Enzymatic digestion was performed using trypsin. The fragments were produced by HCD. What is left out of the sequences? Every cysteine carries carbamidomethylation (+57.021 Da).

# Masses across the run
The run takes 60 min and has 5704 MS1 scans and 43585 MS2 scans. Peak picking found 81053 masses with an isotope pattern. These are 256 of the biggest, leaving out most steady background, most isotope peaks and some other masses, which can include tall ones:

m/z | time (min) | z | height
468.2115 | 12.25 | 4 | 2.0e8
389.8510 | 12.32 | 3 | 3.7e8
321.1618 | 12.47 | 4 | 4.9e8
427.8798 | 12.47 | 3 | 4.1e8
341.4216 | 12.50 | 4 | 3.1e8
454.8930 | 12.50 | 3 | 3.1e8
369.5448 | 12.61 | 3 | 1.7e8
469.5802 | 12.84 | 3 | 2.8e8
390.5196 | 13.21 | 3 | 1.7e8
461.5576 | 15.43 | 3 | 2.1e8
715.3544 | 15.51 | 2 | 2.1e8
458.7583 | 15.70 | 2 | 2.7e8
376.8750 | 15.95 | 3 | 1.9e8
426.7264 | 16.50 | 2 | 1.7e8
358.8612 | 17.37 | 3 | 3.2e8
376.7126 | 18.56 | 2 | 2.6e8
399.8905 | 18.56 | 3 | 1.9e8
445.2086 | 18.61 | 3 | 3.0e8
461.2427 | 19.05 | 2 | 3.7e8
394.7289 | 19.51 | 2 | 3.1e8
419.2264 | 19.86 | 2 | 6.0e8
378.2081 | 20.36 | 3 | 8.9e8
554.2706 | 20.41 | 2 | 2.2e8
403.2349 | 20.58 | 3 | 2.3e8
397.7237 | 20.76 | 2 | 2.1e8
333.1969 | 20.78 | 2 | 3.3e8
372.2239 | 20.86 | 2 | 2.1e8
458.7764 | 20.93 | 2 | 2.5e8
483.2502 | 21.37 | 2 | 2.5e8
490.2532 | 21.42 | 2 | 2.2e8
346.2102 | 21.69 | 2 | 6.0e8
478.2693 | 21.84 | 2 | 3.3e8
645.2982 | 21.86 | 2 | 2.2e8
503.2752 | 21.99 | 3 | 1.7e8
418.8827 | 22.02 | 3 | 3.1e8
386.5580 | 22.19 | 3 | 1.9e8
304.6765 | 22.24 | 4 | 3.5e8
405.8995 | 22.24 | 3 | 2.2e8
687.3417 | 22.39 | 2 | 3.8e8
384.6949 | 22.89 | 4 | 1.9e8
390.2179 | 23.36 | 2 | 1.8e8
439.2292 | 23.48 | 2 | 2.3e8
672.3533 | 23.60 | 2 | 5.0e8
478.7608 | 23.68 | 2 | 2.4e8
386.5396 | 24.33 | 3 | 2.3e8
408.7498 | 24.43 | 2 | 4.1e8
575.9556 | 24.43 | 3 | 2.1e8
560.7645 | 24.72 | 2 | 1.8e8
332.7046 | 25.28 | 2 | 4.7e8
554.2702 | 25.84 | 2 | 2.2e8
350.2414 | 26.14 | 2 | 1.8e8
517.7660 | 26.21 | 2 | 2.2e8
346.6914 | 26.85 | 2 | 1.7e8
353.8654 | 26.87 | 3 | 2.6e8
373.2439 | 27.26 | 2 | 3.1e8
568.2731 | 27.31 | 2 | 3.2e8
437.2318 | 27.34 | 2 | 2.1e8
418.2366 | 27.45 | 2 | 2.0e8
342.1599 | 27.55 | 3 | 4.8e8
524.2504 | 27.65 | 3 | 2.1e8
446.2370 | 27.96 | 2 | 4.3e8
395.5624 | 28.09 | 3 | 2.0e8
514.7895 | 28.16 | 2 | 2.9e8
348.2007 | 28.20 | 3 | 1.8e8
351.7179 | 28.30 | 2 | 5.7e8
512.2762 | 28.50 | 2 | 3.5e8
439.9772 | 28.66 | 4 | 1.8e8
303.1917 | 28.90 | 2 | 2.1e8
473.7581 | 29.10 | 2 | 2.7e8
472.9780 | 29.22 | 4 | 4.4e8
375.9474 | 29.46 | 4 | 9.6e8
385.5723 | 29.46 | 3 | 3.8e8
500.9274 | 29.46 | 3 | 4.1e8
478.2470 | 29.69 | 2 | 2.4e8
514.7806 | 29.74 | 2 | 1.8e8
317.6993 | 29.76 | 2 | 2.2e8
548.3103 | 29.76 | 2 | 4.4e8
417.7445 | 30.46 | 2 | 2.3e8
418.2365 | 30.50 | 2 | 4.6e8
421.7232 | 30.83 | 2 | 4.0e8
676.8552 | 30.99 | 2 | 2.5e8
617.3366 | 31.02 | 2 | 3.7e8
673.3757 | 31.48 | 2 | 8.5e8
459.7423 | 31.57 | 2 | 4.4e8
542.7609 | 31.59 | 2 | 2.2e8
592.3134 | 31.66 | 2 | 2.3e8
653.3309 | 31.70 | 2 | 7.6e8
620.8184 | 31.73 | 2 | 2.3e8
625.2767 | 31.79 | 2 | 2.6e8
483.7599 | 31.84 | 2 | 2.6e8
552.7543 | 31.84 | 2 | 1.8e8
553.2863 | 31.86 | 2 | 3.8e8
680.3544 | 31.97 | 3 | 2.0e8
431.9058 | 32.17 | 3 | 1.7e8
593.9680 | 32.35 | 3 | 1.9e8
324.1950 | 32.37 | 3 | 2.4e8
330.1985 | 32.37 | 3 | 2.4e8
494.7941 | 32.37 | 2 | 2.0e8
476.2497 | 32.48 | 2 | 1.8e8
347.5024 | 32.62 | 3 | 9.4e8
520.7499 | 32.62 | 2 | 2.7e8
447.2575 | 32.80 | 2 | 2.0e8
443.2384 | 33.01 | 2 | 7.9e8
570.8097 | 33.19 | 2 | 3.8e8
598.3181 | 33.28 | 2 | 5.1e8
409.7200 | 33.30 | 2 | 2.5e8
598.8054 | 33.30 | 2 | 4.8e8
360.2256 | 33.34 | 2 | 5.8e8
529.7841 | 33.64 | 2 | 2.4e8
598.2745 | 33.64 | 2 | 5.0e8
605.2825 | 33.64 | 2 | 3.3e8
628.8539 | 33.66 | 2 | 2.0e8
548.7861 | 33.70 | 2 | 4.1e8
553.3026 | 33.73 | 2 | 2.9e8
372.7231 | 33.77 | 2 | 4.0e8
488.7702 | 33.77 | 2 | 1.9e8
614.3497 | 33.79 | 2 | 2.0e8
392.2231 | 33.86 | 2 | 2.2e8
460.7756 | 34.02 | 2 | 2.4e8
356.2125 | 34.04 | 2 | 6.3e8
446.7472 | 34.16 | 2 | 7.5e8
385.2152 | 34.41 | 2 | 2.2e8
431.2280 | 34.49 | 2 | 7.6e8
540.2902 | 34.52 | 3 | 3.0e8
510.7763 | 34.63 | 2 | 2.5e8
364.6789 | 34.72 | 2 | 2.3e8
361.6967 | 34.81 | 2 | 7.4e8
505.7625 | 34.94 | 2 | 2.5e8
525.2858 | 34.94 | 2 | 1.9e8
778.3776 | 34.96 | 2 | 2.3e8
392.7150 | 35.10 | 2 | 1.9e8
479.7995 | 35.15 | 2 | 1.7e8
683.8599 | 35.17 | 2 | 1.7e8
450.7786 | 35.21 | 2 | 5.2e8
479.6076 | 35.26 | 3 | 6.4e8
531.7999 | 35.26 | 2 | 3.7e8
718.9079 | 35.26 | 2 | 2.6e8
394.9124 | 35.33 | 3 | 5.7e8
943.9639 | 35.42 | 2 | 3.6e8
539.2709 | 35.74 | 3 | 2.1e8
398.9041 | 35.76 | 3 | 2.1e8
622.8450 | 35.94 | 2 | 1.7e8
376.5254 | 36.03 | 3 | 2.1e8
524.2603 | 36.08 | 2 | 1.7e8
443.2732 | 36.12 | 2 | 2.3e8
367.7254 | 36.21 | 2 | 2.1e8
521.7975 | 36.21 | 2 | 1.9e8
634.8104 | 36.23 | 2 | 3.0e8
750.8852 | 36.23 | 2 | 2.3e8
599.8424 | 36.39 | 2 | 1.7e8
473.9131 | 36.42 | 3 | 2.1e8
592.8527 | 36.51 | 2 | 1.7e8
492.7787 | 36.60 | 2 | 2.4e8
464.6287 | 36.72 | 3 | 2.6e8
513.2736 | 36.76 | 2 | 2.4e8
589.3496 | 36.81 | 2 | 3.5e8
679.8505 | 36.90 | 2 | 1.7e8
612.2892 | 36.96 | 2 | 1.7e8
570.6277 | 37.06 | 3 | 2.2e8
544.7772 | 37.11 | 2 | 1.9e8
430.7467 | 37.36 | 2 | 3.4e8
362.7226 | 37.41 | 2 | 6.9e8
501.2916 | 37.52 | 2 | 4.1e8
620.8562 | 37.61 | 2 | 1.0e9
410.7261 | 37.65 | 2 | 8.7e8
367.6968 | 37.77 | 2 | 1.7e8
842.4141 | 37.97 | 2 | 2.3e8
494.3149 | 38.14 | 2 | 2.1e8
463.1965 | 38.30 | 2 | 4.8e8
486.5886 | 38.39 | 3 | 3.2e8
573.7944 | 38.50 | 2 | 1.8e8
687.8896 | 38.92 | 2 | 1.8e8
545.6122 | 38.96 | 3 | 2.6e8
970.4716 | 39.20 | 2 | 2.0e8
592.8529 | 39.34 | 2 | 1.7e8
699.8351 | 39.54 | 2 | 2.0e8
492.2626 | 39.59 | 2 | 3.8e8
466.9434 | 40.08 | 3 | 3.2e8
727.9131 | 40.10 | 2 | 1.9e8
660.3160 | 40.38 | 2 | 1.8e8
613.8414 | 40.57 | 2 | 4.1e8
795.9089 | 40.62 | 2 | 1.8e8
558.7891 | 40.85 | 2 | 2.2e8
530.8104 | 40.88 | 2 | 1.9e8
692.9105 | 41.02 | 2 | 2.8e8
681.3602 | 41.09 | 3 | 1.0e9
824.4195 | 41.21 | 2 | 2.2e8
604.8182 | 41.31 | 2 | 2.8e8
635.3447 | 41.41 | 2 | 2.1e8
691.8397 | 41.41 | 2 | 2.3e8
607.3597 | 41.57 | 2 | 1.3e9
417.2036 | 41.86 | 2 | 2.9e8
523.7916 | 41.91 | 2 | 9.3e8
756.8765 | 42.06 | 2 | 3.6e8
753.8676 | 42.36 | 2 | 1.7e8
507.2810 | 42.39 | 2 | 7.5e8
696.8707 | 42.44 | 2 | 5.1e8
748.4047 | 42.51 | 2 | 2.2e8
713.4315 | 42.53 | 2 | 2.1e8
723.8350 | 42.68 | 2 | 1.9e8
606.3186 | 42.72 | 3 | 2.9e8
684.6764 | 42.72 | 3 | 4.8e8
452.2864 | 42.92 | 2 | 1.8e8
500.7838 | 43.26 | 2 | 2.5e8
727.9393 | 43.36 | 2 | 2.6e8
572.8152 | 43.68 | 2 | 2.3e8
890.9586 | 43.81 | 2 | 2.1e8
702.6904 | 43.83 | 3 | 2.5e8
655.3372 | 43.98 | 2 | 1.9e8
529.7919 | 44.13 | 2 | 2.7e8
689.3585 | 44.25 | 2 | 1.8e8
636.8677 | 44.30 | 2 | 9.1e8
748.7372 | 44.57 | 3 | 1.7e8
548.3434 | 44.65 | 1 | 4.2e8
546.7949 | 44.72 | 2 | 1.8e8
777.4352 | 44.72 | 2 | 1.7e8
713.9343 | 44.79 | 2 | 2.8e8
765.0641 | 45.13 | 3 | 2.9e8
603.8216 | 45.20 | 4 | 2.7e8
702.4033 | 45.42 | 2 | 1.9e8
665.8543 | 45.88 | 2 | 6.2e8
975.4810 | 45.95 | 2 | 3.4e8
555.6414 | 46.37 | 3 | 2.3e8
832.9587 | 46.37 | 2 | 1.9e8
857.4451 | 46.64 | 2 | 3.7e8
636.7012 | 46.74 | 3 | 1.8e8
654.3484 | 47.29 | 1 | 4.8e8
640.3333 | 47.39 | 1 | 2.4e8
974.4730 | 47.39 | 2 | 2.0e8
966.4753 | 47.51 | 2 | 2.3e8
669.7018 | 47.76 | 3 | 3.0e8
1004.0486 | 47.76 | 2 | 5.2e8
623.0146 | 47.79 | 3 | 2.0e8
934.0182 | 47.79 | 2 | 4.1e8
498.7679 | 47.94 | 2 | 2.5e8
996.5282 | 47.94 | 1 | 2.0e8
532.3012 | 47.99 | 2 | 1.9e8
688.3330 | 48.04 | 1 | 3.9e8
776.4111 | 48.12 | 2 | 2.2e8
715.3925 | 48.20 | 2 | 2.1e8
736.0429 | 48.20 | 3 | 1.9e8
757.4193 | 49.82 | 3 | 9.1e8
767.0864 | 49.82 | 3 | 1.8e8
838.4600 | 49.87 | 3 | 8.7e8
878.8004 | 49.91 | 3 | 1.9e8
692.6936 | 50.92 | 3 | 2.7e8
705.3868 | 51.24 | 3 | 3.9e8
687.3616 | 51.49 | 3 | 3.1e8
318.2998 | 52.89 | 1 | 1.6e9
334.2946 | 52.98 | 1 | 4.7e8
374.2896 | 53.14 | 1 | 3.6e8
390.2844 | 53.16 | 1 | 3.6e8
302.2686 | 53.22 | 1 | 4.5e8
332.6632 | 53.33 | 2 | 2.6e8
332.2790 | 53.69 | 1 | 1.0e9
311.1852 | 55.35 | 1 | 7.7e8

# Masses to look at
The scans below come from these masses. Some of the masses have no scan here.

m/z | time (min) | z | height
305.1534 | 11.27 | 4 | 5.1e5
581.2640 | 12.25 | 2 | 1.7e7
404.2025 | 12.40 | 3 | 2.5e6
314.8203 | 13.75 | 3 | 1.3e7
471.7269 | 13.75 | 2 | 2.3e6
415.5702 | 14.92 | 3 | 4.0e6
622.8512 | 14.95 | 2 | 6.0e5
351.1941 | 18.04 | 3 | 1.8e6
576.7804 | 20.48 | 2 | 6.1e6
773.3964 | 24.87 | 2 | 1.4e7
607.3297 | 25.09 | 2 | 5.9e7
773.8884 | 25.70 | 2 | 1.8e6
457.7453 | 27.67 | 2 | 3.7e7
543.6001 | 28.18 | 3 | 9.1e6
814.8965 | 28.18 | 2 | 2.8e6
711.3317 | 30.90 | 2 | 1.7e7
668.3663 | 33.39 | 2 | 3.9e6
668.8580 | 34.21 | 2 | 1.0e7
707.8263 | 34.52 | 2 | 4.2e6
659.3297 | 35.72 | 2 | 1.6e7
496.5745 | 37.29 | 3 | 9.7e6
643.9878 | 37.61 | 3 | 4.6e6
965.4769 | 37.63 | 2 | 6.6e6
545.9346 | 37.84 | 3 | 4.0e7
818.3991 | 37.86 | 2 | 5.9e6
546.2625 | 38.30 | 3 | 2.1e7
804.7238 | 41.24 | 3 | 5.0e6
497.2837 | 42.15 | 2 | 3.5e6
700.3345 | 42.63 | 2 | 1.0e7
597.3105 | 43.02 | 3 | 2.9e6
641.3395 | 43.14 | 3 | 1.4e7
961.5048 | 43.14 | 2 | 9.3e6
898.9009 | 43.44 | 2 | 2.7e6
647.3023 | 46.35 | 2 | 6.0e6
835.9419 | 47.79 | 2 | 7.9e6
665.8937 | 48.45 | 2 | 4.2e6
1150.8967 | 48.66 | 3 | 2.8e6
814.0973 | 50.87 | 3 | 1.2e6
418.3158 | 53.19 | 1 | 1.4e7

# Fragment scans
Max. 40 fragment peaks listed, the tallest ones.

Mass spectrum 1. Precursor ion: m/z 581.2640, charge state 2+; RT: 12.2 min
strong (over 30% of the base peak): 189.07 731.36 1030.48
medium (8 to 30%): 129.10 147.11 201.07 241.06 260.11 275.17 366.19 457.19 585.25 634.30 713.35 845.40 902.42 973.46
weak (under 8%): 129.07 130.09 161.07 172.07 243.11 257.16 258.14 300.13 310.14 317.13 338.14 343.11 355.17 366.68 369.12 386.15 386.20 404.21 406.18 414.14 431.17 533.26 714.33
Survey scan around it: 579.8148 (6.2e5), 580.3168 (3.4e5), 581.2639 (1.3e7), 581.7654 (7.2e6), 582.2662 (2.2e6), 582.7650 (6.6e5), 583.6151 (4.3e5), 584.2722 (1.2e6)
Likeliest peptide: MGAGNPTEEQK, probability 0.99
Peaks accounted for:
* 731.36 = y6+
* 189.07 = b2+
* 1030.48 = y10+
* 902.42 = y8+
* 260.11 = b3+
* 973.46 = y9+
* 366.19 = y6++
* 845.40 = y7+
* 585.25 = int(PTEEQ)
* 275.17 = y2+
* 129.10 = y1-H2O+
* 634.30 = y5+
* 457.19 = int(PTEE)
* 147.11 = y1+
* 713.35 = y6-H2O+
* 161.07 = a2+
* 533.26 = y4+
* 414.14 = b5-NH3+
* 404.21 = y3+
* 431.17 = b5+
* 258.14 = y2-NH3+
* 300.13 = int(GAGN)
* 386.20 = y3-H2O+
* 714.33 = y6-NH3+
* 129.07 = int(GA)
* 257.16 = y2-H2O+
* 243.11 = int(AGN)
* 317.13 = b4+
* 130.09 = y1-NH3+
* 172.07 = int(GN)

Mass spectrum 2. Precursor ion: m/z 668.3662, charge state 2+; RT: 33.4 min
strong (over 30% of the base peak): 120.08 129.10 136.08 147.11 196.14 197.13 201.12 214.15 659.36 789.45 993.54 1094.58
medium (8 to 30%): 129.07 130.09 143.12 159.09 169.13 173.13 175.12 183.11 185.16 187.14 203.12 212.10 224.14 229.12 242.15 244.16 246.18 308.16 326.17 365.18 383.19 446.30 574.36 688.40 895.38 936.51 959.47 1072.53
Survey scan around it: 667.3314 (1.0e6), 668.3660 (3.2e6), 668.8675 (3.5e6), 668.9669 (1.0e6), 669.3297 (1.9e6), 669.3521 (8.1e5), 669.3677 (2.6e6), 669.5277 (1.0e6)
Likeliest peptide: QITGFTNGASIVK, probability 0.99
Peaks accounted for:
* 214.15 = a2+
* 1094.58 = y11+
* 129.10 = y1-H2O+
* 120.08 = F immonium
* 789.45 = y8+
* 147.11 = y1+
* 201.12 = int(SI)
* 993.54 = y10+
* 659.36 = parent-H2O++
* 130.09 = y1-NH3+
* 688.40 = y7+
* 242.15 = b2+
* 129.07 = int(GA)
* 246.18 = y2+
* 936.51 = y9+
* 383.19 = b4-NH3+
* 574.36 = y6+
* 224.14 = b2-H2O+
* 446.30 = y4+
* 959.47 = b10-H2O+
* 326.17 = b3-NH3+
* 183.11 = int(SI-H2O)
* 173.13 = int(SI-CO)
* 1072.53 = b11-H2O+

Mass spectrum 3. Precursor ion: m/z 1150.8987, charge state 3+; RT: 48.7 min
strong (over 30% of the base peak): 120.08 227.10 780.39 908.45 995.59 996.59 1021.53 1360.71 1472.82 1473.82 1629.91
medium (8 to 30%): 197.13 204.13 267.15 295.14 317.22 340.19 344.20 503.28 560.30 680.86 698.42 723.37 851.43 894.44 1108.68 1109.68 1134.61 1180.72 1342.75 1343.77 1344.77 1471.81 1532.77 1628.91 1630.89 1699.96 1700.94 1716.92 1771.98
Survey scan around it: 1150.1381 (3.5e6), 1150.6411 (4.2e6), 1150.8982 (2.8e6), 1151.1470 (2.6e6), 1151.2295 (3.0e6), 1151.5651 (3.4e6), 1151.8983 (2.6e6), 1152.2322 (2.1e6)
Likeliest peptide: FFVSGENLFTITNFTEAGDPELIGAGYGGEIGK, probability 0.90
Peaks accounted for:
* 908.45 = y10+
* 1360.71 = y14+
* 227.10 = int(PE)
* 1021.53 = y11+
* 780.39 = y8+
* 120.08 = F immonium
* 295.14 = b2+
* 340.19 = int(PEL)
* 204.13 = y2+
* 560.30 = y6+
* 267.15 = a2+
* 894.44 = b8+
* 851.43 = y9+
* 1532.77 = y16+
* 1134.61 = y12+
* 317.22 = y3+
* 680.86 = y14++
* 503.28 = y5+
* 723.37 = y7+

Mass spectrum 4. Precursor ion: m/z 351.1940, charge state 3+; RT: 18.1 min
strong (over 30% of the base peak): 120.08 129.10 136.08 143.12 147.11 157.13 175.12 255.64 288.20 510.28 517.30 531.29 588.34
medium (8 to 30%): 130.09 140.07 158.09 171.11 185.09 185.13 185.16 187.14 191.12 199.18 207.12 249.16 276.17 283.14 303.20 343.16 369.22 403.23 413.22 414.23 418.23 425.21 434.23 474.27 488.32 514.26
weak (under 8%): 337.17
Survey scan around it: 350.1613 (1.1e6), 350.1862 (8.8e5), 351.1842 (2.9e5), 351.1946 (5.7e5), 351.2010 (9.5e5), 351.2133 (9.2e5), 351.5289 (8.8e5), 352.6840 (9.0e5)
Likeliest peptide: no reliable match

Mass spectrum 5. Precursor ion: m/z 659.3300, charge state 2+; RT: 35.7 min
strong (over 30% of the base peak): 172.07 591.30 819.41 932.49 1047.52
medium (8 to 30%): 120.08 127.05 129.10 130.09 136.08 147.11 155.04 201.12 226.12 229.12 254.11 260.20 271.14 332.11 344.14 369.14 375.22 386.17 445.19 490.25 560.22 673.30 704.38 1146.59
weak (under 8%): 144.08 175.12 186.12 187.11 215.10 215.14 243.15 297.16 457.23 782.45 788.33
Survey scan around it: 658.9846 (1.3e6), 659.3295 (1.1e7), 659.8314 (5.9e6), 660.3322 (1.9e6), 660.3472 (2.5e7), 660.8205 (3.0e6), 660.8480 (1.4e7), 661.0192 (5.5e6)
Likeliest peptide: GNVDIDITDDIK, probability 0.99
Peaks accounted for:
* 172.07 = b2+
* 819.41 = y7+
* 1047.52 = y9+
* 932.49 = y8+
* 591.30 = y5+
* 155.04 = b2-NH3+
* 704.38 = y6+
* 260.20 = y2+
* 147.11 = y1+
* 129.10 = y1-H2O+
* 201.12 = int(DI-CO)
* 332.11 = int(TDD)
* 369.14 = b4-NH3+
* 386.17 = b4+
* 271.14 = b3+
* 344.14 = int(DID)
* 490.25 = y4+
* 229.12 = int(DI)
* 1146.59 = y10+
* 445.19 = int(DITD)
* 375.22 = y3+
* 130.09 = y1-NH3+
* 254.11 = b3-NH3+
* 215.10 = int(VD)
* 243.15 = a3+
* 144.08 = a2+
* 215.14 = int(IT)
* 457.23 = int(DIDI)
* 187.11 = int(VD-CO)

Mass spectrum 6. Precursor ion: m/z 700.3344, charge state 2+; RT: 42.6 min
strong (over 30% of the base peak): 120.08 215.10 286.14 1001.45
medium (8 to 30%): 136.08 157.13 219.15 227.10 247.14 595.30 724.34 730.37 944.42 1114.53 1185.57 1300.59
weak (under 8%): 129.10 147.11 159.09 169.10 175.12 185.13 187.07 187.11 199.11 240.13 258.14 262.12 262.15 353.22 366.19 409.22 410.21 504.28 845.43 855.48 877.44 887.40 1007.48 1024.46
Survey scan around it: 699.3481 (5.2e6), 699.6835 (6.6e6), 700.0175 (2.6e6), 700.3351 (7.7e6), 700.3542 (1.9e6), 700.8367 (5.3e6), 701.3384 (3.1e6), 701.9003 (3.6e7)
Likeliest peptide: VDALGGYEWFSR, probability 0.99
Peaks accounted for:
* 1001.45 = y8+
* 120.08 = F immonium
* 215.10 = b2+
* 286.14 = b3+
* 944.42 = y7+
* 136.08 = Y immonium
* 1114.53 = y9+
* 1185.57 = y10+
* 595.30 = y4+
* 157.13 = int(AL-CO)
* 724.34 = y5+
* 1300.59 = y11+
* 187.11 = a2+
* 175.12 = y1+
* 887.40 = y6+
* 159.09 = W immonium
* 258.14 = a3+
* 187.07 = int(DA)
* 262.15 = y2+
* 409.22 = y3+
* 185.13 = int(AL)
Likely interfering peptide: VFYLGGNPEIEFPETQQK, charge 3, m/z 699.35; its peaks: y1+ 147.11, b2+ 247.14, b3+ 410.21, y4+ 504.28, y6+ 730.37, y7+ 877.44

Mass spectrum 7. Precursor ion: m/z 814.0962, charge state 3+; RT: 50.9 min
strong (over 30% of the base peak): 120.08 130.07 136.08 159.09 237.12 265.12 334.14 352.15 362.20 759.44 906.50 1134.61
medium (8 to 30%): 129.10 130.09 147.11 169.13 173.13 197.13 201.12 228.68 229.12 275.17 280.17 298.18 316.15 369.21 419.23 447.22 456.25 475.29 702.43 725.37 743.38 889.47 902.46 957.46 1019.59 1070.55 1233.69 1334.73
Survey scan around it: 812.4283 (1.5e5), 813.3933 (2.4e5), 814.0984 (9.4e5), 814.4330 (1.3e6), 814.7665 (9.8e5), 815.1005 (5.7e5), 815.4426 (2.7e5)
Likeliest peptide: TYSLPVTASWTVDLFGNLLSQK, probability 0.99
Peaks accounted for:
* 237.12 = a2+
* 759.44 = y7+
* 906.50 = y8+
* 362.20 = y3+
* 334.14 = b3-H2O+
* 1134.61 = y10+
* 120.08 = F immonium
* 265.12 = b2+
* 159.09 = W immonium
* 136.08 = Y immonium
* 352.15 = b3+
* 475.29 = y4+
* 1233.69 = y11+
* 147.11 = y1+
* 1019.59 = y9+
* 1334.73 = y12+
* 447.22 = b4-H2O+
* 201.12 = int(SL)
* 169.13 = int(PV-CO)
* 129.10 = y1-H2O+
* 197.13 = int(PV)
* 298.18 = int(SLP)
* 280.17 = int(SLP-H2O)
* 173.13 = int(SL-CO)
* 902.46 = b9-H2O+
* 456.25 = int(PVTAS)
* 275.17 = y2+
* 316.15 = int(TVD)
* 130.09 = y1-NH3+
* 229.12 = int(DL)
* 889.47 = y8-NH3+
* 369.21 = int(PVTA)

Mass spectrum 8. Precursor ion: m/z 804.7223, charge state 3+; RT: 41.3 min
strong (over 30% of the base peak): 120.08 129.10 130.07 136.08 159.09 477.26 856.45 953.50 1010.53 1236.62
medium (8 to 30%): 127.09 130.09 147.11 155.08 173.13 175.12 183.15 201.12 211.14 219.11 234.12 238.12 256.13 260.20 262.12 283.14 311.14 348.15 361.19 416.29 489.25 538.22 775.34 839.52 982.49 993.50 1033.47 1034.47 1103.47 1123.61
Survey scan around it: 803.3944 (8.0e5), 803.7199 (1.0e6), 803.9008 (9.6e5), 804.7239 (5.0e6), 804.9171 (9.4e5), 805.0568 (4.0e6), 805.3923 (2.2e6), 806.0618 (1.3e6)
Likeliest peptide: NFVNGQDVNDWIGPPNNN[Deamidated]GVIK, probability 0.70; NFVNGQDVNDWIGPPN[Deamidated]NNGVIK, probability 0.15; NFVNGQDVNDWIGPPNN[Deamidated]NGVIK, probability 0.10
The peaks do not settle the modification site.
Peaks accounted for, taking the likeliest candidate:
* 159.09 = W immonium
* 1010.53 = y10+
* 856.45 = y8+
* 477.26 = y9++
* 120.08 = F immonium
* 953.50 = y9+
* 129.10 = y1-H2O+
* 127.09 = int(GP-CO)
* 234.12 = a2+
* 147.11 = y1+
* 1103.47 = b10+
* 262.12 = b2+
* 361.19 = b3+
* 155.08 = int(GP)
* 1123.61 = y11+
* 416.29 = y4+
* 130.09 = y1-NH3+
* 538.22 = int(PPNNN[Deamidated])
* 993.50 = y10-NH3+
* 775.34 = b7+
* 260.20 = y2+

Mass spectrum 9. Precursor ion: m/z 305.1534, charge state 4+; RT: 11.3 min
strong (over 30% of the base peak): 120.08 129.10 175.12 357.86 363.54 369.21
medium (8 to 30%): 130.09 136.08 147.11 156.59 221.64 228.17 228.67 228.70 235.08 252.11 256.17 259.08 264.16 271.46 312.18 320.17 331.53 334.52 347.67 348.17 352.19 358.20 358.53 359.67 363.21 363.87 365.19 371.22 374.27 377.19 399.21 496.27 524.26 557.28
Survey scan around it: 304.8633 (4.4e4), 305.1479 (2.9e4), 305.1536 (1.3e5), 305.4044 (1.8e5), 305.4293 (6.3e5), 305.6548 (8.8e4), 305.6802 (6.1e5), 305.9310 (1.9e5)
Likeliest peptide: RYGFHGTSHR, probability 0.99
Peaks accounted for:
* 120.08 = F immonium
* 175.12 = y1+
* 312.18 = y2+
* 377.19 = b3+
* 524.26 = b4+
* 496.27 = a4+
* 156.59 = y2++
* 399.21 = y3+
* 347.67 = y6++
* 136.08 = Y immonium
* 320.17 = b2+
* 359.67 = b6++
* 557.28 = y5+

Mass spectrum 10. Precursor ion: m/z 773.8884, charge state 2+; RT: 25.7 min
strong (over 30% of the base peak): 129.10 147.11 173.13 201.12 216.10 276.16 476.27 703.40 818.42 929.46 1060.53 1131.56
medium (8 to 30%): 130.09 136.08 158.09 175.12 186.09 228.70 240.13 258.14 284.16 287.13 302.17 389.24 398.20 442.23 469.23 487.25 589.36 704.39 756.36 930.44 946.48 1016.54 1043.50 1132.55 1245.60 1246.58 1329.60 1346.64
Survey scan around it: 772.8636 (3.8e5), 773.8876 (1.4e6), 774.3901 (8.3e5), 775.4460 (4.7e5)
Likeliest peptide: SLTNANQN[Deamidated]NISIEK, probability 0.60; SLTNANQNN[Deamidated]ISIEK, probability 0.40
The peaks do not settle the modification site.
Peaks accounted for, taking the likeliest candidate:
* 173.13 = a2+
* 818.42 = y7+
* 1060.53 = y9+
* 476.27 = y4+
* 201.12 = b2+
* 147.11 = y1+
* 129.10 = y1-H2O+
* 703.40 = y6+
* 1131.56 = y10+
* 276.16 = y2+
* 216.10 = int(TN)
* 929.46 = y8-NH3+
* 258.14 = y2-H2O+
* 1245.60 = y11+
* 946.48 = y8+
* 487.25 = b5+
* 130.09 = y1-NH3+
* 389.24 = y3+
* 589.36 = y5+
* 1346.64 = y12+
* 302.17 = b3+
* 1043.50 = y9-NH3+
* 186.09 = int(NA)
* 287.13 = int(TNA)
* 284.16 = b3-H2O+
* 158.09 = int(NA-CO)

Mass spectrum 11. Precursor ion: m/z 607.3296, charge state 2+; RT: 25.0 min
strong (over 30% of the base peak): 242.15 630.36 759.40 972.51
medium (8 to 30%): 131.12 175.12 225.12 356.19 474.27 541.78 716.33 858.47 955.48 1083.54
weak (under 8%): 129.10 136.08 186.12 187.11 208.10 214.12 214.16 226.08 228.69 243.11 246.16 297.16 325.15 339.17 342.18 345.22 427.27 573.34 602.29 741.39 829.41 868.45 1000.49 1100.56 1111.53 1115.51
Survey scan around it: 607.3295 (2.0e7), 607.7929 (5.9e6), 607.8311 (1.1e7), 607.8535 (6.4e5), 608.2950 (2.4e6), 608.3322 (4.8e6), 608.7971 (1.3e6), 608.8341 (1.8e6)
Likeliest peptide: IQNVEGVEVAR, probability 0.99
Peaks accounted for:
* 972.51 = y9+
* 759.40 = y7+
* 630.36 = y6+
* 242.15 = b2+
* 858.47 = y8+
* 356.19 = b3+
* 1083.54 = y10-NH3+
* 225.12 = b2-NH3+
* 541.78 = y10-H2O++
* 955.48 = y9-NH3+
* 175.12 = y1+
* 474.27 = y4+
* 186.12 = int(NV-CO)
* 345.22 = y3+
* 243.11 = int(QN)
* 741.39 = y7-H2O+
* 1100.56 = y10+
* 246.16 = y2+
* 342.18 = int(QNV)
* 214.16 = a2+
* 339.17 = b3-NH3+
* 573.34 = y5+
* 214.12 = int(NV)

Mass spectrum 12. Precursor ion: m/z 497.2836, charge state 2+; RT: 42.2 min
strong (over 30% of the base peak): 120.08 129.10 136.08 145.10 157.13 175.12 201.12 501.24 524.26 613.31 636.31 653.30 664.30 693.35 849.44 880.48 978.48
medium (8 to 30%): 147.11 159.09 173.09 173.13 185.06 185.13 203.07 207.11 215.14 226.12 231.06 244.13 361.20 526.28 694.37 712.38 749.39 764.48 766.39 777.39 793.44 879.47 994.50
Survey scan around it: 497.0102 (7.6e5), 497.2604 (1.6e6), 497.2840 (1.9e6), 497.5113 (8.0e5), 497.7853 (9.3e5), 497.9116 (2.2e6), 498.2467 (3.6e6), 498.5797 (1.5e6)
Likeliest peptide: ISVADFLTK, probability 0.80
Peaks accounted for:
* 120.08 = F immonium
* 201.12 = b2+
* 129.10 = y1-H2O+
* 880.48 = y8+
* 694.37 = y6+
* 173.13 = a2+
* 793.44 = y7+
* 147.11 = y1+

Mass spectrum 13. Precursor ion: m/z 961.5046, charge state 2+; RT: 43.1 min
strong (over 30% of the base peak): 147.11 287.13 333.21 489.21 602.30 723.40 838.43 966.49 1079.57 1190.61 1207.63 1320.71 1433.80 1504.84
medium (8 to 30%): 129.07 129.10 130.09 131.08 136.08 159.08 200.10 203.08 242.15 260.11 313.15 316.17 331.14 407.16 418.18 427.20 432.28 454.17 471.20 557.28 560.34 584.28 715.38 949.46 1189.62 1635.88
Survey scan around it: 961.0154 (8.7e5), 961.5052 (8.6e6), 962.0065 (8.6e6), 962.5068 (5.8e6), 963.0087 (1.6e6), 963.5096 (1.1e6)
Likeliest peptide: SAQMALLQLQDYQVSVK, probability 0.99
Peaks accounted for:
* 1320.71 = y11+
* 1079.57 = y9+
* 1207.63 = y10+
* 287.13 = b3+
* 489.21 = b5+
* 966.49 = y8+
* 1433.80 = y12+
* 602.30 = b6+
* 333.21 = y3+
* 1190.61 = y10-NH3+
* 723.40 = y6+
* 1504.84 = y13+
* 838.43 = y7+
* 147.11 = y1+
* 432.28 = y4+
* 418.18 = b4+
* 159.08 = b2+
* 560.34 = y5+
* 136.08 = Y immonium
* 584.28 = b6-H2O+
* 331.14 = int(AQM)
* 715.38 = b7+
* 949.46 = y8-NH3+
* 316.17 = int(MAL)
* 131.08 = a2+
* 129.10 = y1-H2O+
* 1189.62 = y10-H2O+
* 242.15 = int(LQ)
* 1635.88 = y14+
* 130.09 = y1-NH3+
* 260.11 = int(QM)
* 200.10 = int(AQ)
* 407.16 = int(QDY)
* 203.08 = int(MA)

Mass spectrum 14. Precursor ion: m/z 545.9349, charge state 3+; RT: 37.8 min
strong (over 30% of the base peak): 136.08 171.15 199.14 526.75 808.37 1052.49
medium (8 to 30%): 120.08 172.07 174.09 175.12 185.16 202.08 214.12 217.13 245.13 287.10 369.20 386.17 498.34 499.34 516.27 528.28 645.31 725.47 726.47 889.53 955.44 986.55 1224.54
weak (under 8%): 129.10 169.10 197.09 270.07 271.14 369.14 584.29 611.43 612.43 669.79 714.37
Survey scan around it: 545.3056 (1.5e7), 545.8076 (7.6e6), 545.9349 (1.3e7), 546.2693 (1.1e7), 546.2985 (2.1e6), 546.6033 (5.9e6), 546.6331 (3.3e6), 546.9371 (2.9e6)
Likeliest peptide: VVVNGDPFYEFGHR, probability 0.99
Peaks accounted for:
* 171.15 = a2+
* 1052.49 = y8+
* 808.37 = y6+
* 199.14 = b2+
* 136.08 = Y immonium
* 526.75 = y8++
* 645.31 = y5+
* 516.27 = y4+
* 120.08 = F immonium
* 175.12 = y1+
* 955.44 = y7+
* 172.07 = int(NG)
* 217.13 = int(PF-CO)
* 369.20 = y3+
* 287.10 = int(NGD)
* 214.12 = int(VN)
* 1224.54 = y10+
* 245.13 = int(PF)
* 386.17 = int(VNGD)
* 271.14 = int(VNG)
* 669.79 = y11++

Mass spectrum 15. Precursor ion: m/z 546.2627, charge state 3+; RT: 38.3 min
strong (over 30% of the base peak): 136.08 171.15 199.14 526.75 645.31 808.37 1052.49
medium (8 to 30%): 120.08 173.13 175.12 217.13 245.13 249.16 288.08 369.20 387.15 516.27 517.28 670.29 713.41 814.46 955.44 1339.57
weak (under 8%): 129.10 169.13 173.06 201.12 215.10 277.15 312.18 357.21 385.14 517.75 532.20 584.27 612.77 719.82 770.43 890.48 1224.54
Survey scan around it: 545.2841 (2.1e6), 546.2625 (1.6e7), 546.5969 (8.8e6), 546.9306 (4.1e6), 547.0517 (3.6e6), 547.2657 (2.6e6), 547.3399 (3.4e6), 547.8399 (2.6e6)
Compared with scan 14, this peptide measures about 0.98 Da heavier. Recurring here: that scan's y3+, y4+, y5+, y6+, y7+, y8+, y8++ and y10+. Moved by the same mass, divided by the ion's charge: that scan's y11++ to 670.29.
Likeliest peptide: VVVN[Deamidated]GDPFYEFGHR, probability 0.99
Peaks accounted for:
* 171.15 = a2+
* 1052.49 = y8+
* 199.14 = b2+
* 808.37 = y6+
* 526.75 = y8++
* 136.08 = Y immonium
* 645.31 = y5+
* 516.27 = y4+
* 288.08 = int(N[Deamidated]GD)
* 120.08 = F immonium
* 955.44 = y7+
* 175.12 = y1+
* 217.13 = int(PF-CO)
* 387.15 = int(VN[Deamidated]GD)
* 369.20 = y3+
* 245.13 = int(PF)
* 1339.57 = y11+
* 670.29 = y11++
* 173.06 = int(N[Deamidated]G)
* 719.82 = y12++
* 215.10 = int(VN[Deamidated])
* 612.77 = y10++
* 1224.54 = y10+
* 312.18 = y2+
* 385.14 = int(N[Deamidated]GDP)
* 584.27 = y9++
* 517.75 = y8-H2O++

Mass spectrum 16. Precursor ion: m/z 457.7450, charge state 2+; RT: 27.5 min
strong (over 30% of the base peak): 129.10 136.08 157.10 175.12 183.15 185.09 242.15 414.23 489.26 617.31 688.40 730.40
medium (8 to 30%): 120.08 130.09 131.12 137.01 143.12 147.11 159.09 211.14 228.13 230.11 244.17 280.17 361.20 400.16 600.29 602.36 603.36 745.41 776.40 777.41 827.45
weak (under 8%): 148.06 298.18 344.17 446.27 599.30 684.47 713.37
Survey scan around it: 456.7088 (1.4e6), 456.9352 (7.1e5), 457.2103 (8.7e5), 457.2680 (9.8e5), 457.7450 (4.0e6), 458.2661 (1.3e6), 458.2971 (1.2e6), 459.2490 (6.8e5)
Likeliest peptide: SPLQQWR, probability 0.99
Peaks accounted for:
* 730.40 = y5+
* 617.31 = y4+
* 157.10 = a2+
* 242.15 = int(LQ)
* 185.09 = b2+
* 414.23 = y6++
* 489.26 = y3+
* 175.12 = y1+
* 183.15 = int(PL-CO)
* 600.29 = y4-NH3+
* 211.14 = int(PL)
* 361.20 = y2+
* 827.45 = y6+
* 159.09 = W immonium
* 280.17 = b3-H2O+
* 298.18 = b3+
* 344.17 = y2-NH3+
* 599.30 = y4-H2O+
* 713.37 = y5-NH3+

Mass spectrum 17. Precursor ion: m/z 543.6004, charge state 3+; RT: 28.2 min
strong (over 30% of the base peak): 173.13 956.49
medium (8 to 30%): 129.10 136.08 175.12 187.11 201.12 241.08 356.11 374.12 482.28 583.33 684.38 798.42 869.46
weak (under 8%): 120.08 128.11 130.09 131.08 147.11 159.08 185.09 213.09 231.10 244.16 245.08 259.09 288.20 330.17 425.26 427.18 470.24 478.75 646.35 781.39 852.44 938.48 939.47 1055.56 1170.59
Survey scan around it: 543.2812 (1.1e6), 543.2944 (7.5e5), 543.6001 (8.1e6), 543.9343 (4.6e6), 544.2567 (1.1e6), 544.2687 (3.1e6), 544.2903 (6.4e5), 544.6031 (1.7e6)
Likeliest peptide: SIEEDVSANTTGHLR, probability 0.99
Peaks accounted for:
* 173.13 = a2+
* 956.49 = y9+
* 798.42 = y7+
* 201.12 = b2+
* 356.11 = int(EED-H2O)
* 869.46 = y8+
* 684.38 = y6+
* 583.33 = y5+
* 187.11 = int(VS)
* 241.08 = int(EE-H2O)
* 482.28 = y4+
* 175.12 = y1+
* 374.12 = int(EED)
* 478.75 = y9++
* 939.47 = y9-NH3+
* 245.08 = int(ED)
* 231.10 = int(EE-CO)
* 1170.59 = y11+
* 1055.56 = y10+
* 288.20 = y2+
* 781.39 = y7-NH3+
* 938.48 = y9-H2O+
* 259.09 = int(EE)
* 852.44 = y8-NH3+
* 470.24 = y9-NH3++
* 131.08 = int(SA-CO)
* 159.08 = int(SA)
* 425.26 = y3+
* 330.17 = b3+

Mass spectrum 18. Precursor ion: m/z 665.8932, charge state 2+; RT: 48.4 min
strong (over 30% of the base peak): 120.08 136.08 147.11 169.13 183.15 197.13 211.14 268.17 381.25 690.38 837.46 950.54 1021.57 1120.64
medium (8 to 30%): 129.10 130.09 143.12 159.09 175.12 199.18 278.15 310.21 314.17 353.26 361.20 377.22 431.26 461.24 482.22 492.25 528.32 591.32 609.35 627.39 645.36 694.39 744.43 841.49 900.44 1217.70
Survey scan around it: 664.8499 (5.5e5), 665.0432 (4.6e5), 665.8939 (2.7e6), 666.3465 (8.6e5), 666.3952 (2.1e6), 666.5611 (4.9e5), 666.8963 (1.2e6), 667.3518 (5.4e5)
Likeliest peptide: LPVALFVVDVMK, probability 0.99
Peaks accounted for:
* 1021.57 = y9+
* 169.13 = int(PV-CO)
* 837.46 = y7+
* 211.14 = b2+
* 120.08 = F immonium
* 268.17 = int(PVA)
* 197.13 = int(PV)
* 183.15 = a2+
* 950.54 = y8+
* 381.25 = b4+
* 1120.64 = y10+
* 690.38 = y6+
* 147.11 = y1+
* 129.10 = y1-H2O+
* 591.32 = y5+
* 492.25 = y4+
* 353.26 = a4+
* 609.35 = y11++
* 278.15 = y2+
* 310.21 = b3+
* 130.09 = y1-NH3+
* 461.24 = int(FVVD)
* 377.22 = y3+
* 431.26 = int(VALF)
* 1217.70 = y11+
* 314.17 = int(VVD)
* 627.39 = int(PVALFV)

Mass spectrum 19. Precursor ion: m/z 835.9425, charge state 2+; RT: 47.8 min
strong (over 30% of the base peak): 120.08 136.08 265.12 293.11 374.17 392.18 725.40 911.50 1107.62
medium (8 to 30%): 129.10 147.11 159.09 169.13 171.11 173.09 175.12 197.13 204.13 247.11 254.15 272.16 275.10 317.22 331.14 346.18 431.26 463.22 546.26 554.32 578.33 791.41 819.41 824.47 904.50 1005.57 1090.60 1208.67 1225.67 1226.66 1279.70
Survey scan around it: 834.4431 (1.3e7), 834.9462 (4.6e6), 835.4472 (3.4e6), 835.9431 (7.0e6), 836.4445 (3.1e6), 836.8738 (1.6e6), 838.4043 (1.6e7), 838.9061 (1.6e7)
Likeliest peptide: EYVATPVSVFFNIGK, probability 0.99
Peaks accounted for:
* 1107.62 = y10+
* 293.11 = b2+
* 265.12 = a2+
* 136.08 = Y immonium
* 120.08 = F immonium
* 911.50 = y8+
* 374.17 = b3-H2O+
* 392.18 = b3+
* 725.40 = y6+
* 204.13 = y2+
* 578.33 = y5+
* 1279.70 = y12+
* 1208.67 = y11+
* 129.10 = y1-H2O+
* 275.10 = b2-H2O+
* 431.26 = y4+
* 173.09 = int(AT)
* 169.13 = int(PV-CO)
* 171.11 = int(VA)
* 197.13 = int(PV)
* 463.22 = b4+
* 147.11 = y1+
* 272.16 = int(VAT)
* 824.47 = y7+
* 254.15 = int(VAT-H2O)
* 546.26 = b5-H2O+
* 317.22 = y3+
* 554.32 = y10++
* 1090.60 = y10-NH3+

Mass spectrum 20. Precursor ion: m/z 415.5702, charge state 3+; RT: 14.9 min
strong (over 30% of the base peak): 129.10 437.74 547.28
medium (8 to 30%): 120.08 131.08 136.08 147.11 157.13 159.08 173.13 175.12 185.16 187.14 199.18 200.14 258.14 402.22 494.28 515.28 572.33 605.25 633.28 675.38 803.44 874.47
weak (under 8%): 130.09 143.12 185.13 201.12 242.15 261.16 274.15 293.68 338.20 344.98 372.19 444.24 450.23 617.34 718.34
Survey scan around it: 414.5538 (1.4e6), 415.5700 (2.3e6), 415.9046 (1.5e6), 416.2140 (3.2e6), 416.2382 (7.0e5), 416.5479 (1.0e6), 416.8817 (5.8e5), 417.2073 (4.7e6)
Likeliest peptide: TGVLAGAKPSTSR, probability 0.99
Peaks accounted for:
* 547.28 = y5+
* 437.74 = y9++
* 494.28 = y10++
* 159.08 = b2+
* 803.44 = y8+
* 402.22 = y8++
* 874.47 = y9+
* 175.12 = y1+
* 258.14 = b3+
* 157.13 = int(LA-CO)
* 131.08 = a2+
* 675.38 = y6+
* 572.33 = y12++
* 200.14 = int(AK)
* 242.15 = int(LAG)
* 338.20 = y6++
* 185.13 = int(LA)
* 274.15 = y5++
* 450.23 = y4+

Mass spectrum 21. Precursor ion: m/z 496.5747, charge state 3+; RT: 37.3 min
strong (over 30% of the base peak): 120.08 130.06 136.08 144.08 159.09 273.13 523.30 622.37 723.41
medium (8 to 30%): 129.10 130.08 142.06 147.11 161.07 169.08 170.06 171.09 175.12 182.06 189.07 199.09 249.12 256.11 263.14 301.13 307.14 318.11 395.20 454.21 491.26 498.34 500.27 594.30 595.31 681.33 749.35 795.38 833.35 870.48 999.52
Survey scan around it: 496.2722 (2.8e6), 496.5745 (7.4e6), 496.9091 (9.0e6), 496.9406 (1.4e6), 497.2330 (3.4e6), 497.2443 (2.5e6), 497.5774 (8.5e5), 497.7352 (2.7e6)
Likeliest peptide: NWGMEFTVGYRK, probability 0.99
Peaks accounted for:
* 523.30 = y4+
* 120.08 = F immonium
* 159.09 = W immonium
* 723.41 = y6+
* 273.13 = a2+
* 622.37 = y5+
* 136.08 = Y immonium
* 870.48 = y7+
* 161.07 = int(GM-CO)
* 129.10 = y1-H2O+
* 189.07 = int(GM)
* 999.52 = y8+
* 147.11 = y1+
* 594.30 = y10++
* 491.26 = y8-H2O++
* 301.13 = b2+
* 318.11 = int(GME)
* 249.12 = int(FT)
* 500.27 = y8++
* 130.08 = y1-NH3+

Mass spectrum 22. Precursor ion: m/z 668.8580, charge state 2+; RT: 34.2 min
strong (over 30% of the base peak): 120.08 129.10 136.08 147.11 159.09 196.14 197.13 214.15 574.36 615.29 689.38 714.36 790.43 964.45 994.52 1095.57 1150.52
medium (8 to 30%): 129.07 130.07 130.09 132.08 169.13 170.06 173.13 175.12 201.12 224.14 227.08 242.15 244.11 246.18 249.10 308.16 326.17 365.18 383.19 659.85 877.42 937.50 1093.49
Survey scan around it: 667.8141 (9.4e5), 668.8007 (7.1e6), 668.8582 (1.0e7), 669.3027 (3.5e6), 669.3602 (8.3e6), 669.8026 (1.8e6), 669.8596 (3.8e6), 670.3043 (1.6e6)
Compared with scan 2, this peptide measures about 0.98 Da heavier. Shared peaks include that scan's b2+, y1+, y2+ and y6+. Moved by the same mass: scan 2's y7+ to 689.38, y8+ to 790.43, y9+ to 937.50, y10+ to 994.52, y11+ to 1095.57.
Likeliest peptide: QITGFTN[Deamidated]GASIVK, probability 0.99
Peaks accounted for:
* 214.15 = a2+
* 1095.57 = y11+
* 790.43 = y8+
* 120.08 = F immonium
* 689.38 = y7+
* 129.10 = y1-H2O+
* 994.52 = y10+
* 574.36 = y6+
* 147.11 = y1+
* 242.15 = b2+
* 659.85 = parent-H2O++
* 129.07 = int(GA)
* 246.18 = y2+
* 130.09 = y1-NH3+
* 937.50 = y9+
* 173.13 = int(SI-CO)
* 383.19 = b4-NH3+
* 224.14 = b2-H2O+
* 326.17 = b3-NH3+
* 201.12 = int(SI)

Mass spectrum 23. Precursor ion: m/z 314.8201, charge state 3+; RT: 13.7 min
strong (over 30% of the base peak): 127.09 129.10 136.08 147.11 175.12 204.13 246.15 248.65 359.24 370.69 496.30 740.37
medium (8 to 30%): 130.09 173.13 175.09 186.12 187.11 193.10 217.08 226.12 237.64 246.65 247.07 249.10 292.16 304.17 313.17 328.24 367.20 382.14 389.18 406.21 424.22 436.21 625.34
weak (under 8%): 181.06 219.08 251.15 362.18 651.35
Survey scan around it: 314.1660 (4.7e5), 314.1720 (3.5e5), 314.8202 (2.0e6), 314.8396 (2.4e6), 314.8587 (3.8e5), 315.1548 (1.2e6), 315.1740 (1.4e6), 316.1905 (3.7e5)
Likeliest peptide: AMDEHLAR, probability 0.99
Peaks accounted for:
* 248.65 = y4++
* 359.24 = y3+
* 496.30 = y4+
* 246.15 = y2+
* 370.69 = y6++
* 175.12 = y1+
* 740.37 = y6+
* 175.09 = a2+
* 625.34 = y5+
* 304.17 = y5-H2O++
* 436.21 = y7++
* 313.17 = y5++
* 247.07 = int(MD)
* 382.14 = int(DEH)
* 251.15 = int(HL)
* 219.08 = int(MD-CO)

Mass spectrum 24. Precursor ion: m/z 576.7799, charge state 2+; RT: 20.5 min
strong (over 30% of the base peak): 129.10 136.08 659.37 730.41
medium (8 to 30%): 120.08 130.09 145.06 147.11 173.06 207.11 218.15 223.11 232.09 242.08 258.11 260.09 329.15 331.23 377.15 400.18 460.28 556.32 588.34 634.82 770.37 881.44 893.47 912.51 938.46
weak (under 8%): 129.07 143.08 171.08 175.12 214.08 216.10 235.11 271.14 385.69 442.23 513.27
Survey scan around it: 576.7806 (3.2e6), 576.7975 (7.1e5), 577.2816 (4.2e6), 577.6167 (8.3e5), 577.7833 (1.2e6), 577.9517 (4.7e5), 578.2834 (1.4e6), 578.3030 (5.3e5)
Likeliest peptide: DGSYAAQEIAK, probability 0.99
Peaks accounted for:
* 136.08 = Y immonium
* 730.41 = y7+
* 659.37 = y6+
* 129.10 = y1-H2O+
* 260.09 = b3+
* 893.47 = y8+
* 173.06 = b2+
* 147.11 = y1+
* 218.15 = y2+
* 400.18 = int(AAQE)
* 242.08 = b3-H2O+
* 329.15 = int(AQE)
* 232.09 = a3+
* 588.34 = y5+
* 331.23 = y3+
* 145.06 = a2+
* 207.11 = int(YA-CO)
* 460.28 = y4+
* 130.09 = y1-NH3+
* 258.11 = int(QE)
* 271.14 = int(AAQ)
* 442.23 = int(AQEI)
* 235.11 = int(YA)
* 143.08 = int(AA)

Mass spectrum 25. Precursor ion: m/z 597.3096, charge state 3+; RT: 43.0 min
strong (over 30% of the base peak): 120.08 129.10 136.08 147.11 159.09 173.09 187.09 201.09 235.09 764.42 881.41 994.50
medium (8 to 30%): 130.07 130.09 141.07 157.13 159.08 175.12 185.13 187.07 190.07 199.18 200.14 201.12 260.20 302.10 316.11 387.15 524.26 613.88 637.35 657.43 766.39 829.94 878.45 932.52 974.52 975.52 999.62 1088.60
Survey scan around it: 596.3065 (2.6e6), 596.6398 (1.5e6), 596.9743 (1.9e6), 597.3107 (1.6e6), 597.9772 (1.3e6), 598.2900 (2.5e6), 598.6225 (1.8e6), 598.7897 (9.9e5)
Likeliest peptide: MMDADAGVDKVVANIIK, probability 0.90
Peaks accounted for:
* 129.10 = y1-H2O+
* 147.11 = y1+
* 235.09 = a2+
* 764.42 = y15++
* 130.09 = y1-NH3+
* 260.20 = y2+
* 999.62 = y9+
* 829.94 = y16++
* 657.43 = y6+
* 613.88 = y12++
* 302.10 = int(DAD)

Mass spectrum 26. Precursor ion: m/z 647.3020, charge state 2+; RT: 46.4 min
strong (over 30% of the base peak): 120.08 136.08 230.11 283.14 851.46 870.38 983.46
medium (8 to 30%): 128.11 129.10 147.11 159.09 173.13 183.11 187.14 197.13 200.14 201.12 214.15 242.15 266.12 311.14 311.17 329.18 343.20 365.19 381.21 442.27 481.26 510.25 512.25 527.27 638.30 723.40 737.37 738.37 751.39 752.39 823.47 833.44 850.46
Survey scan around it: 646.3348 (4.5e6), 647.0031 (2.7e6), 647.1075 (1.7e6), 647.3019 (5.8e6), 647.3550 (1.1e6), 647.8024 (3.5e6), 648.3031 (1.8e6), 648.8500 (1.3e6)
Likeliest peptide: YFLGWDMSFK, probability 0.99
Peaks accounted for:
* 136.08 = Y immonium
* 283.14 = a2+
* 120.08 = F immonium
* 983.46 = y8+
* 870.38 = y7+
* 638.30 = parent-H2O++
* 159.09 = W immonium
* 129.10 = y1-H2O+
* 311.14 = b2+
* 512.25 = y4+
* 147.11 = y1+
* 381.21 = y3+

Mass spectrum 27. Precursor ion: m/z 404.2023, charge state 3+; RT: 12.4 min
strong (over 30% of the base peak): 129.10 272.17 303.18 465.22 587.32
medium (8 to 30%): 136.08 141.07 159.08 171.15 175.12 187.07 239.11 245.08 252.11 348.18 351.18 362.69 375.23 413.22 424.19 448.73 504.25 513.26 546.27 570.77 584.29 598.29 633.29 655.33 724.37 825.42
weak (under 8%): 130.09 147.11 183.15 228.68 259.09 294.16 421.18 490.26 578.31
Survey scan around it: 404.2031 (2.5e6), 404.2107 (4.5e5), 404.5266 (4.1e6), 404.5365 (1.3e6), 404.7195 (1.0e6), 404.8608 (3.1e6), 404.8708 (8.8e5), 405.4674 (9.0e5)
Likeliest peptide: HNVNISGADQR, probability 0.95
Peaks accounted for:
* 465.22 = b4+
* 303.18 = y2+
* 175.12 = y1+
* 546.27 = y5+
* 633.29 = y6+
* 252.11 = b2+
* 351.18 = b3+
* 578.31 = b5+
Likely interfering peptide: ADEATHPDSLR, charge 3, m/z 404.53; its peaks: b2+ 187.07, y3+ 375.23, y4+ 490.26, y5+ 587.32, y6+ 724.37, y7+ 825.42

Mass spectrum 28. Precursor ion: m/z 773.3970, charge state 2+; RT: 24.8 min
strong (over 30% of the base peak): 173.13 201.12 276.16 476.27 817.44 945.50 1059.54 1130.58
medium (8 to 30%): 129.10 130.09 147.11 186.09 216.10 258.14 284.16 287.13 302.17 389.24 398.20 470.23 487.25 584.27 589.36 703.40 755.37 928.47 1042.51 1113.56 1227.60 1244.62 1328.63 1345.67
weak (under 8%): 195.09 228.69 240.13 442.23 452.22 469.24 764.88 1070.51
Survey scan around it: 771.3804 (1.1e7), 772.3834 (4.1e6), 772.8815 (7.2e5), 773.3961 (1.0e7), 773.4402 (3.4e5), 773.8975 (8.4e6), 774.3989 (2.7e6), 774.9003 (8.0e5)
Likeliest peptide: SLTNANQNNISIEK, probability 0.99
Peaks accounted for:
* 173.13 = a2+
* 476.27 = y4+
* 1059.54 = y9+
* 201.12 = b2+
* 1130.58 = y10+
* 817.44 = y7+
* 276.16 = y2+
* 945.50 = y8+
* 216.10 = int(TN)
* 258.14 = y2-H2O+
* 147.11 = y1+
* 1244.62 = y11+
* 1345.67 = y12+
* 703.40 = y6+
* 928.47 = y8-NH3+
* 302.17 = b3+
* 129.10 = y1-H2O+
* 389.24 = y3+
* 487.25 = b5+
* 589.36 = y5+
* 287.13 = int(TNA)
* 1042.51 = y9-NH3+
* 130.09 = y1-NH3+
* 1328.63 = y12-NH3+
* 284.16 = b3-H2O+
* 398.20 = b4-H2O+
* 186.09 = int(NA)
* 470.23 = b5-NH3+
* 1227.60 = y11-NH3+
* 764.88 = parent-NH3++
* 469.24 = b5-H2O+

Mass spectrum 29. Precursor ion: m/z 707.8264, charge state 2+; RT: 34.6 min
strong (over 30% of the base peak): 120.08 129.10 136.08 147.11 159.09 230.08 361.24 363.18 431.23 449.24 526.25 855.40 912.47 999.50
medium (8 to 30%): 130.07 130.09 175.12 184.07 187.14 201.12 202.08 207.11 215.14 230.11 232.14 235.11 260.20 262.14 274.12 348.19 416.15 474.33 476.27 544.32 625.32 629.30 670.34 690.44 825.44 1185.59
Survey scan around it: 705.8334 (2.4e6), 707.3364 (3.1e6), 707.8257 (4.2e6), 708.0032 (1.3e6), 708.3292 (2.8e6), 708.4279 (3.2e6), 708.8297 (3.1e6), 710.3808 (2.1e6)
Likeliest peptide: NDWSSSLVYTDK, probability 0.99
Peaks accounted for:
* 159.09 = W immonium
* 136.08 = Y immonium
* 999.50 = y9+
* 129.10 = y1-H2O+
* 526.25 = y4+
* 147.11 = y1+
* 363.18 = y3+
* 230.08 = b2+
* 912.47 = y8+
* 1185.59 = y10+
* 202.08 = a2+
* 416.15 = b3+
* 625.32 = y5+
* 130.09 = y1-NH3+
* 825.44 = y7+
* 262.14 = y2+
* 274.12 = int(WS)
* 201.12 = int(SL)

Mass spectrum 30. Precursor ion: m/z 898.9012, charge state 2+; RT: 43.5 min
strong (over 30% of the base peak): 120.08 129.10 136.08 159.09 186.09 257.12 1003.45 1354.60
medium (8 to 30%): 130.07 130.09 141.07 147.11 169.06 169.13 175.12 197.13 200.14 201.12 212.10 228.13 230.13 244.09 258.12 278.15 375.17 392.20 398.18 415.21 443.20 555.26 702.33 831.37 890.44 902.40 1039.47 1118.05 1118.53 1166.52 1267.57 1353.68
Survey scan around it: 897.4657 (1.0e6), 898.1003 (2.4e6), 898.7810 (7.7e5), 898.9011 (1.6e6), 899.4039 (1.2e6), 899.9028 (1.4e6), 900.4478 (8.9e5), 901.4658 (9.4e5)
Likeliest peptide: ANAWSTYTAEFYNMK, probability 0.99
Peaks accounted for:
* 186.09 = b2+
* 159.09 = W immonium
* 257.12 = b3+
* 136.08 = Y immonium
* 1354.60 = y11+
* 120.08 = F immonium
* 129.10 = y1-H2O+
* 1003.45 = y8+
* 702.33 = y5+
* 392.20 = y3+
* 147.11 = y1+
* 555.26 = y4+
* 1166.52 = y9+
* 1267.57 = y10+
* 902.40 = y7+
* 258.12 = int(AW)
* 831.37 = y6+
* 169.06 = b2-NH3+
* 130.09 = y1-NH3+
* 415.21 = a4+
* 375.17 = y3-NH3+
* 443.20 = b4+
* 278.15 = y2+

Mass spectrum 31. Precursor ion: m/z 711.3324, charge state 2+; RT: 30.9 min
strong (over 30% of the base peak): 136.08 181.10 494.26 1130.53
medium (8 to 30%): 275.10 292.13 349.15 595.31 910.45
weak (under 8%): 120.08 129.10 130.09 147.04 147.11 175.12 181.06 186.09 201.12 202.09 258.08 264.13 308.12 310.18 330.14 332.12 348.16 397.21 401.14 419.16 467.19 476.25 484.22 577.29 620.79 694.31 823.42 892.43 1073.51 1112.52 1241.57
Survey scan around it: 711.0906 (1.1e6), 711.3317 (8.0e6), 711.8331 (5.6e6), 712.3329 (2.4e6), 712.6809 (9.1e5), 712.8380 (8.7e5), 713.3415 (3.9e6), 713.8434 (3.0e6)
Likeliest peptide: YQGYSLDTPSYK, probability 0.99
Peaks accounted for:
* 136.08 = Y immonium
* 1130.53 = y10+
* 494.26 = y4+
* 292.13 = b2+
* 910.45 = y8+
* 595.31 = y5+
* 349.15 = b3+
* 275.10 = b2-NH3+
* 823.42 = y7+
* 1073.51 = y9+
* 1241.57 = y11-NH3+
* 129.10 = y1-H2O+
* 310.18 = y2+
* 147.11 = y1+
* 620.79 = y11-H2O++
* 1112.52 = y10-H2O+
* 397.21 = y3+
* 332.12 = b3-NH3+
* 186.09 = int(QG)
* 476.25 = y4-H2O+
* 577.29 = y5-H2O+
* 130.09 = y1-NH3+
* 264.13 = a2+
* 201.12 = int(SL)
* 892.43 = y8-H2O+
* 330.14 = int(PSY-H2O)
* 348.16 = int(PSY)
* 694.31 = b6-H2O+
* 308.12 = int(GYS)

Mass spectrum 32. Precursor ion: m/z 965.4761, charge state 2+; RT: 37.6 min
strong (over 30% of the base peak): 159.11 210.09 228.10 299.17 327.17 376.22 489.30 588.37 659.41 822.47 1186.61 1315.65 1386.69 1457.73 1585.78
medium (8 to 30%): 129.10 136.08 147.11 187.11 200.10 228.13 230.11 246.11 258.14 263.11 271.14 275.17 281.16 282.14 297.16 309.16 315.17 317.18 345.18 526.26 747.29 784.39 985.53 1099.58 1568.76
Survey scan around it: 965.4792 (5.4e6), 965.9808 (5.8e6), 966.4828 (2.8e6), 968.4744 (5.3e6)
Likeliest peptide: GTSVQAAESNYYAVLTQK, probability 0.99
Peaks accounted for:
* 489.30 = y4+
* 1386.69 = y12+
* 1457.73 = y13+
* 228.10 = b3-H2O+
* 1315.65 = y11+
* 376.22 = y3+
* 1186.61 = y10+
* 327.17 = b4-H2O+
* 588.37 = y5+
* 659.41 = y6+
* 822.47 = y7+
* 299.17 = int(VQA)
* 1585.78 = y14+
* 159.11 = int(SV-CO)
* 129.10 = y1-H2O+
* 1568.76 = y14-NH3+
* 1099.58 = y9+
* 985.53 = y8+
* 200.10 = int(QA)
* 315.17 = int(SVQ)
* 228.13 = int(VQ)
* 317.18 = a4+
* 187.11 = int(SV)
* 147.11 = y1+
* 275.17 = y2+
* 345.18 = b4+
* 258.14 = y2-NH3+
* 526.26 = b6-H2O+
* 230.11 = int(TQ)
* 136.08 = Y immonium
* 297.16 = int(SVQ-H2O)
* 246.11 = b3+
* 784.39 = y14-H2O++
* 271.14 = int(QAA)

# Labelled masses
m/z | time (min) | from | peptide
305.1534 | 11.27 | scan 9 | RYGFHGTSHR
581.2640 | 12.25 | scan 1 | MGAGNPTEEQK
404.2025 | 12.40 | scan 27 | HNVNISGADQR
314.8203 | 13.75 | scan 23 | AMDEHLAR
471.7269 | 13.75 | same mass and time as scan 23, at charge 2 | AMDEHLAR
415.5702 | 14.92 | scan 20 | TGVLAGAKPSTSR
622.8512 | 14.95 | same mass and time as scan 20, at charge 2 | TGVLAGAKPSTSR
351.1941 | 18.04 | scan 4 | no label
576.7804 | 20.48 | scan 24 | DGSYAAQEIAK
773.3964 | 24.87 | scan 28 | SLTNANQNNISIEK
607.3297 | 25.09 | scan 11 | IQNVEGVEVAR
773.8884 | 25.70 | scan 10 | SLTNANQN[Deamidated]NISIEK (site uncertain)
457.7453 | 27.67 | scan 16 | SPLQQWR
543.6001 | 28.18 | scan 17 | SIEEDVSANTTGHLR
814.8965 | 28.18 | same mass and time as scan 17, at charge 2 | SIEEDVSANTTGHLR
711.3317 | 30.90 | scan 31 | YQGYSLDTPSYK
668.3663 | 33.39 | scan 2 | QITGFTNGASIVK
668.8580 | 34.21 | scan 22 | QITGFTN[Deamidated]GASIVK
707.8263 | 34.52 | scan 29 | NDWSSSLVYTDK
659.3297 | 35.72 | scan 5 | GNVDIDITDDIK
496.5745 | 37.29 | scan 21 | NWGMEFTVGYRK
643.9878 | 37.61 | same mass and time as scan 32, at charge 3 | GTSVQAAESNYYAVLTQK
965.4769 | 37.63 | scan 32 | GTSVQAAESNYYAVLTQK
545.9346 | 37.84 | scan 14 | VVVNGDPFYEFGHR
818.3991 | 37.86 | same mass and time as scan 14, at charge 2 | VVVNGDPFYEFGHR
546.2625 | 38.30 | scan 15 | VVVN[Deamidated]GDPFYEFGHR
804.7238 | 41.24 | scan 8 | NFVNGQDVNDWIGPPNNN[Deamidated]GVIK (site uncertain)
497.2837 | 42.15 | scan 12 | ISVADFLTK (uncertain)
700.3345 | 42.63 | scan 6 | VDALGGYEWFSR
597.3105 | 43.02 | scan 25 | MMDADAGVDKVVANIIK
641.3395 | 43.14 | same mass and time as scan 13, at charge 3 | SAQMALLQLQDYQVSVK
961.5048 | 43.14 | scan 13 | SAQMALLQLQDYQVSVK
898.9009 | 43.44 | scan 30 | ANAWSTYTAEFYNMK
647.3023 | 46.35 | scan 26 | YFLGWDMSFK
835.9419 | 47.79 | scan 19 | EYVATPVSVFFNIGK
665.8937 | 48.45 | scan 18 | LPVALFVVDVMK
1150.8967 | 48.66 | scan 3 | FFVSGENLFTITNFTEAGDPELIGAGYGGEIGK
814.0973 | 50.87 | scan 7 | TYSLPVTASWTVDLFGNLLSQK
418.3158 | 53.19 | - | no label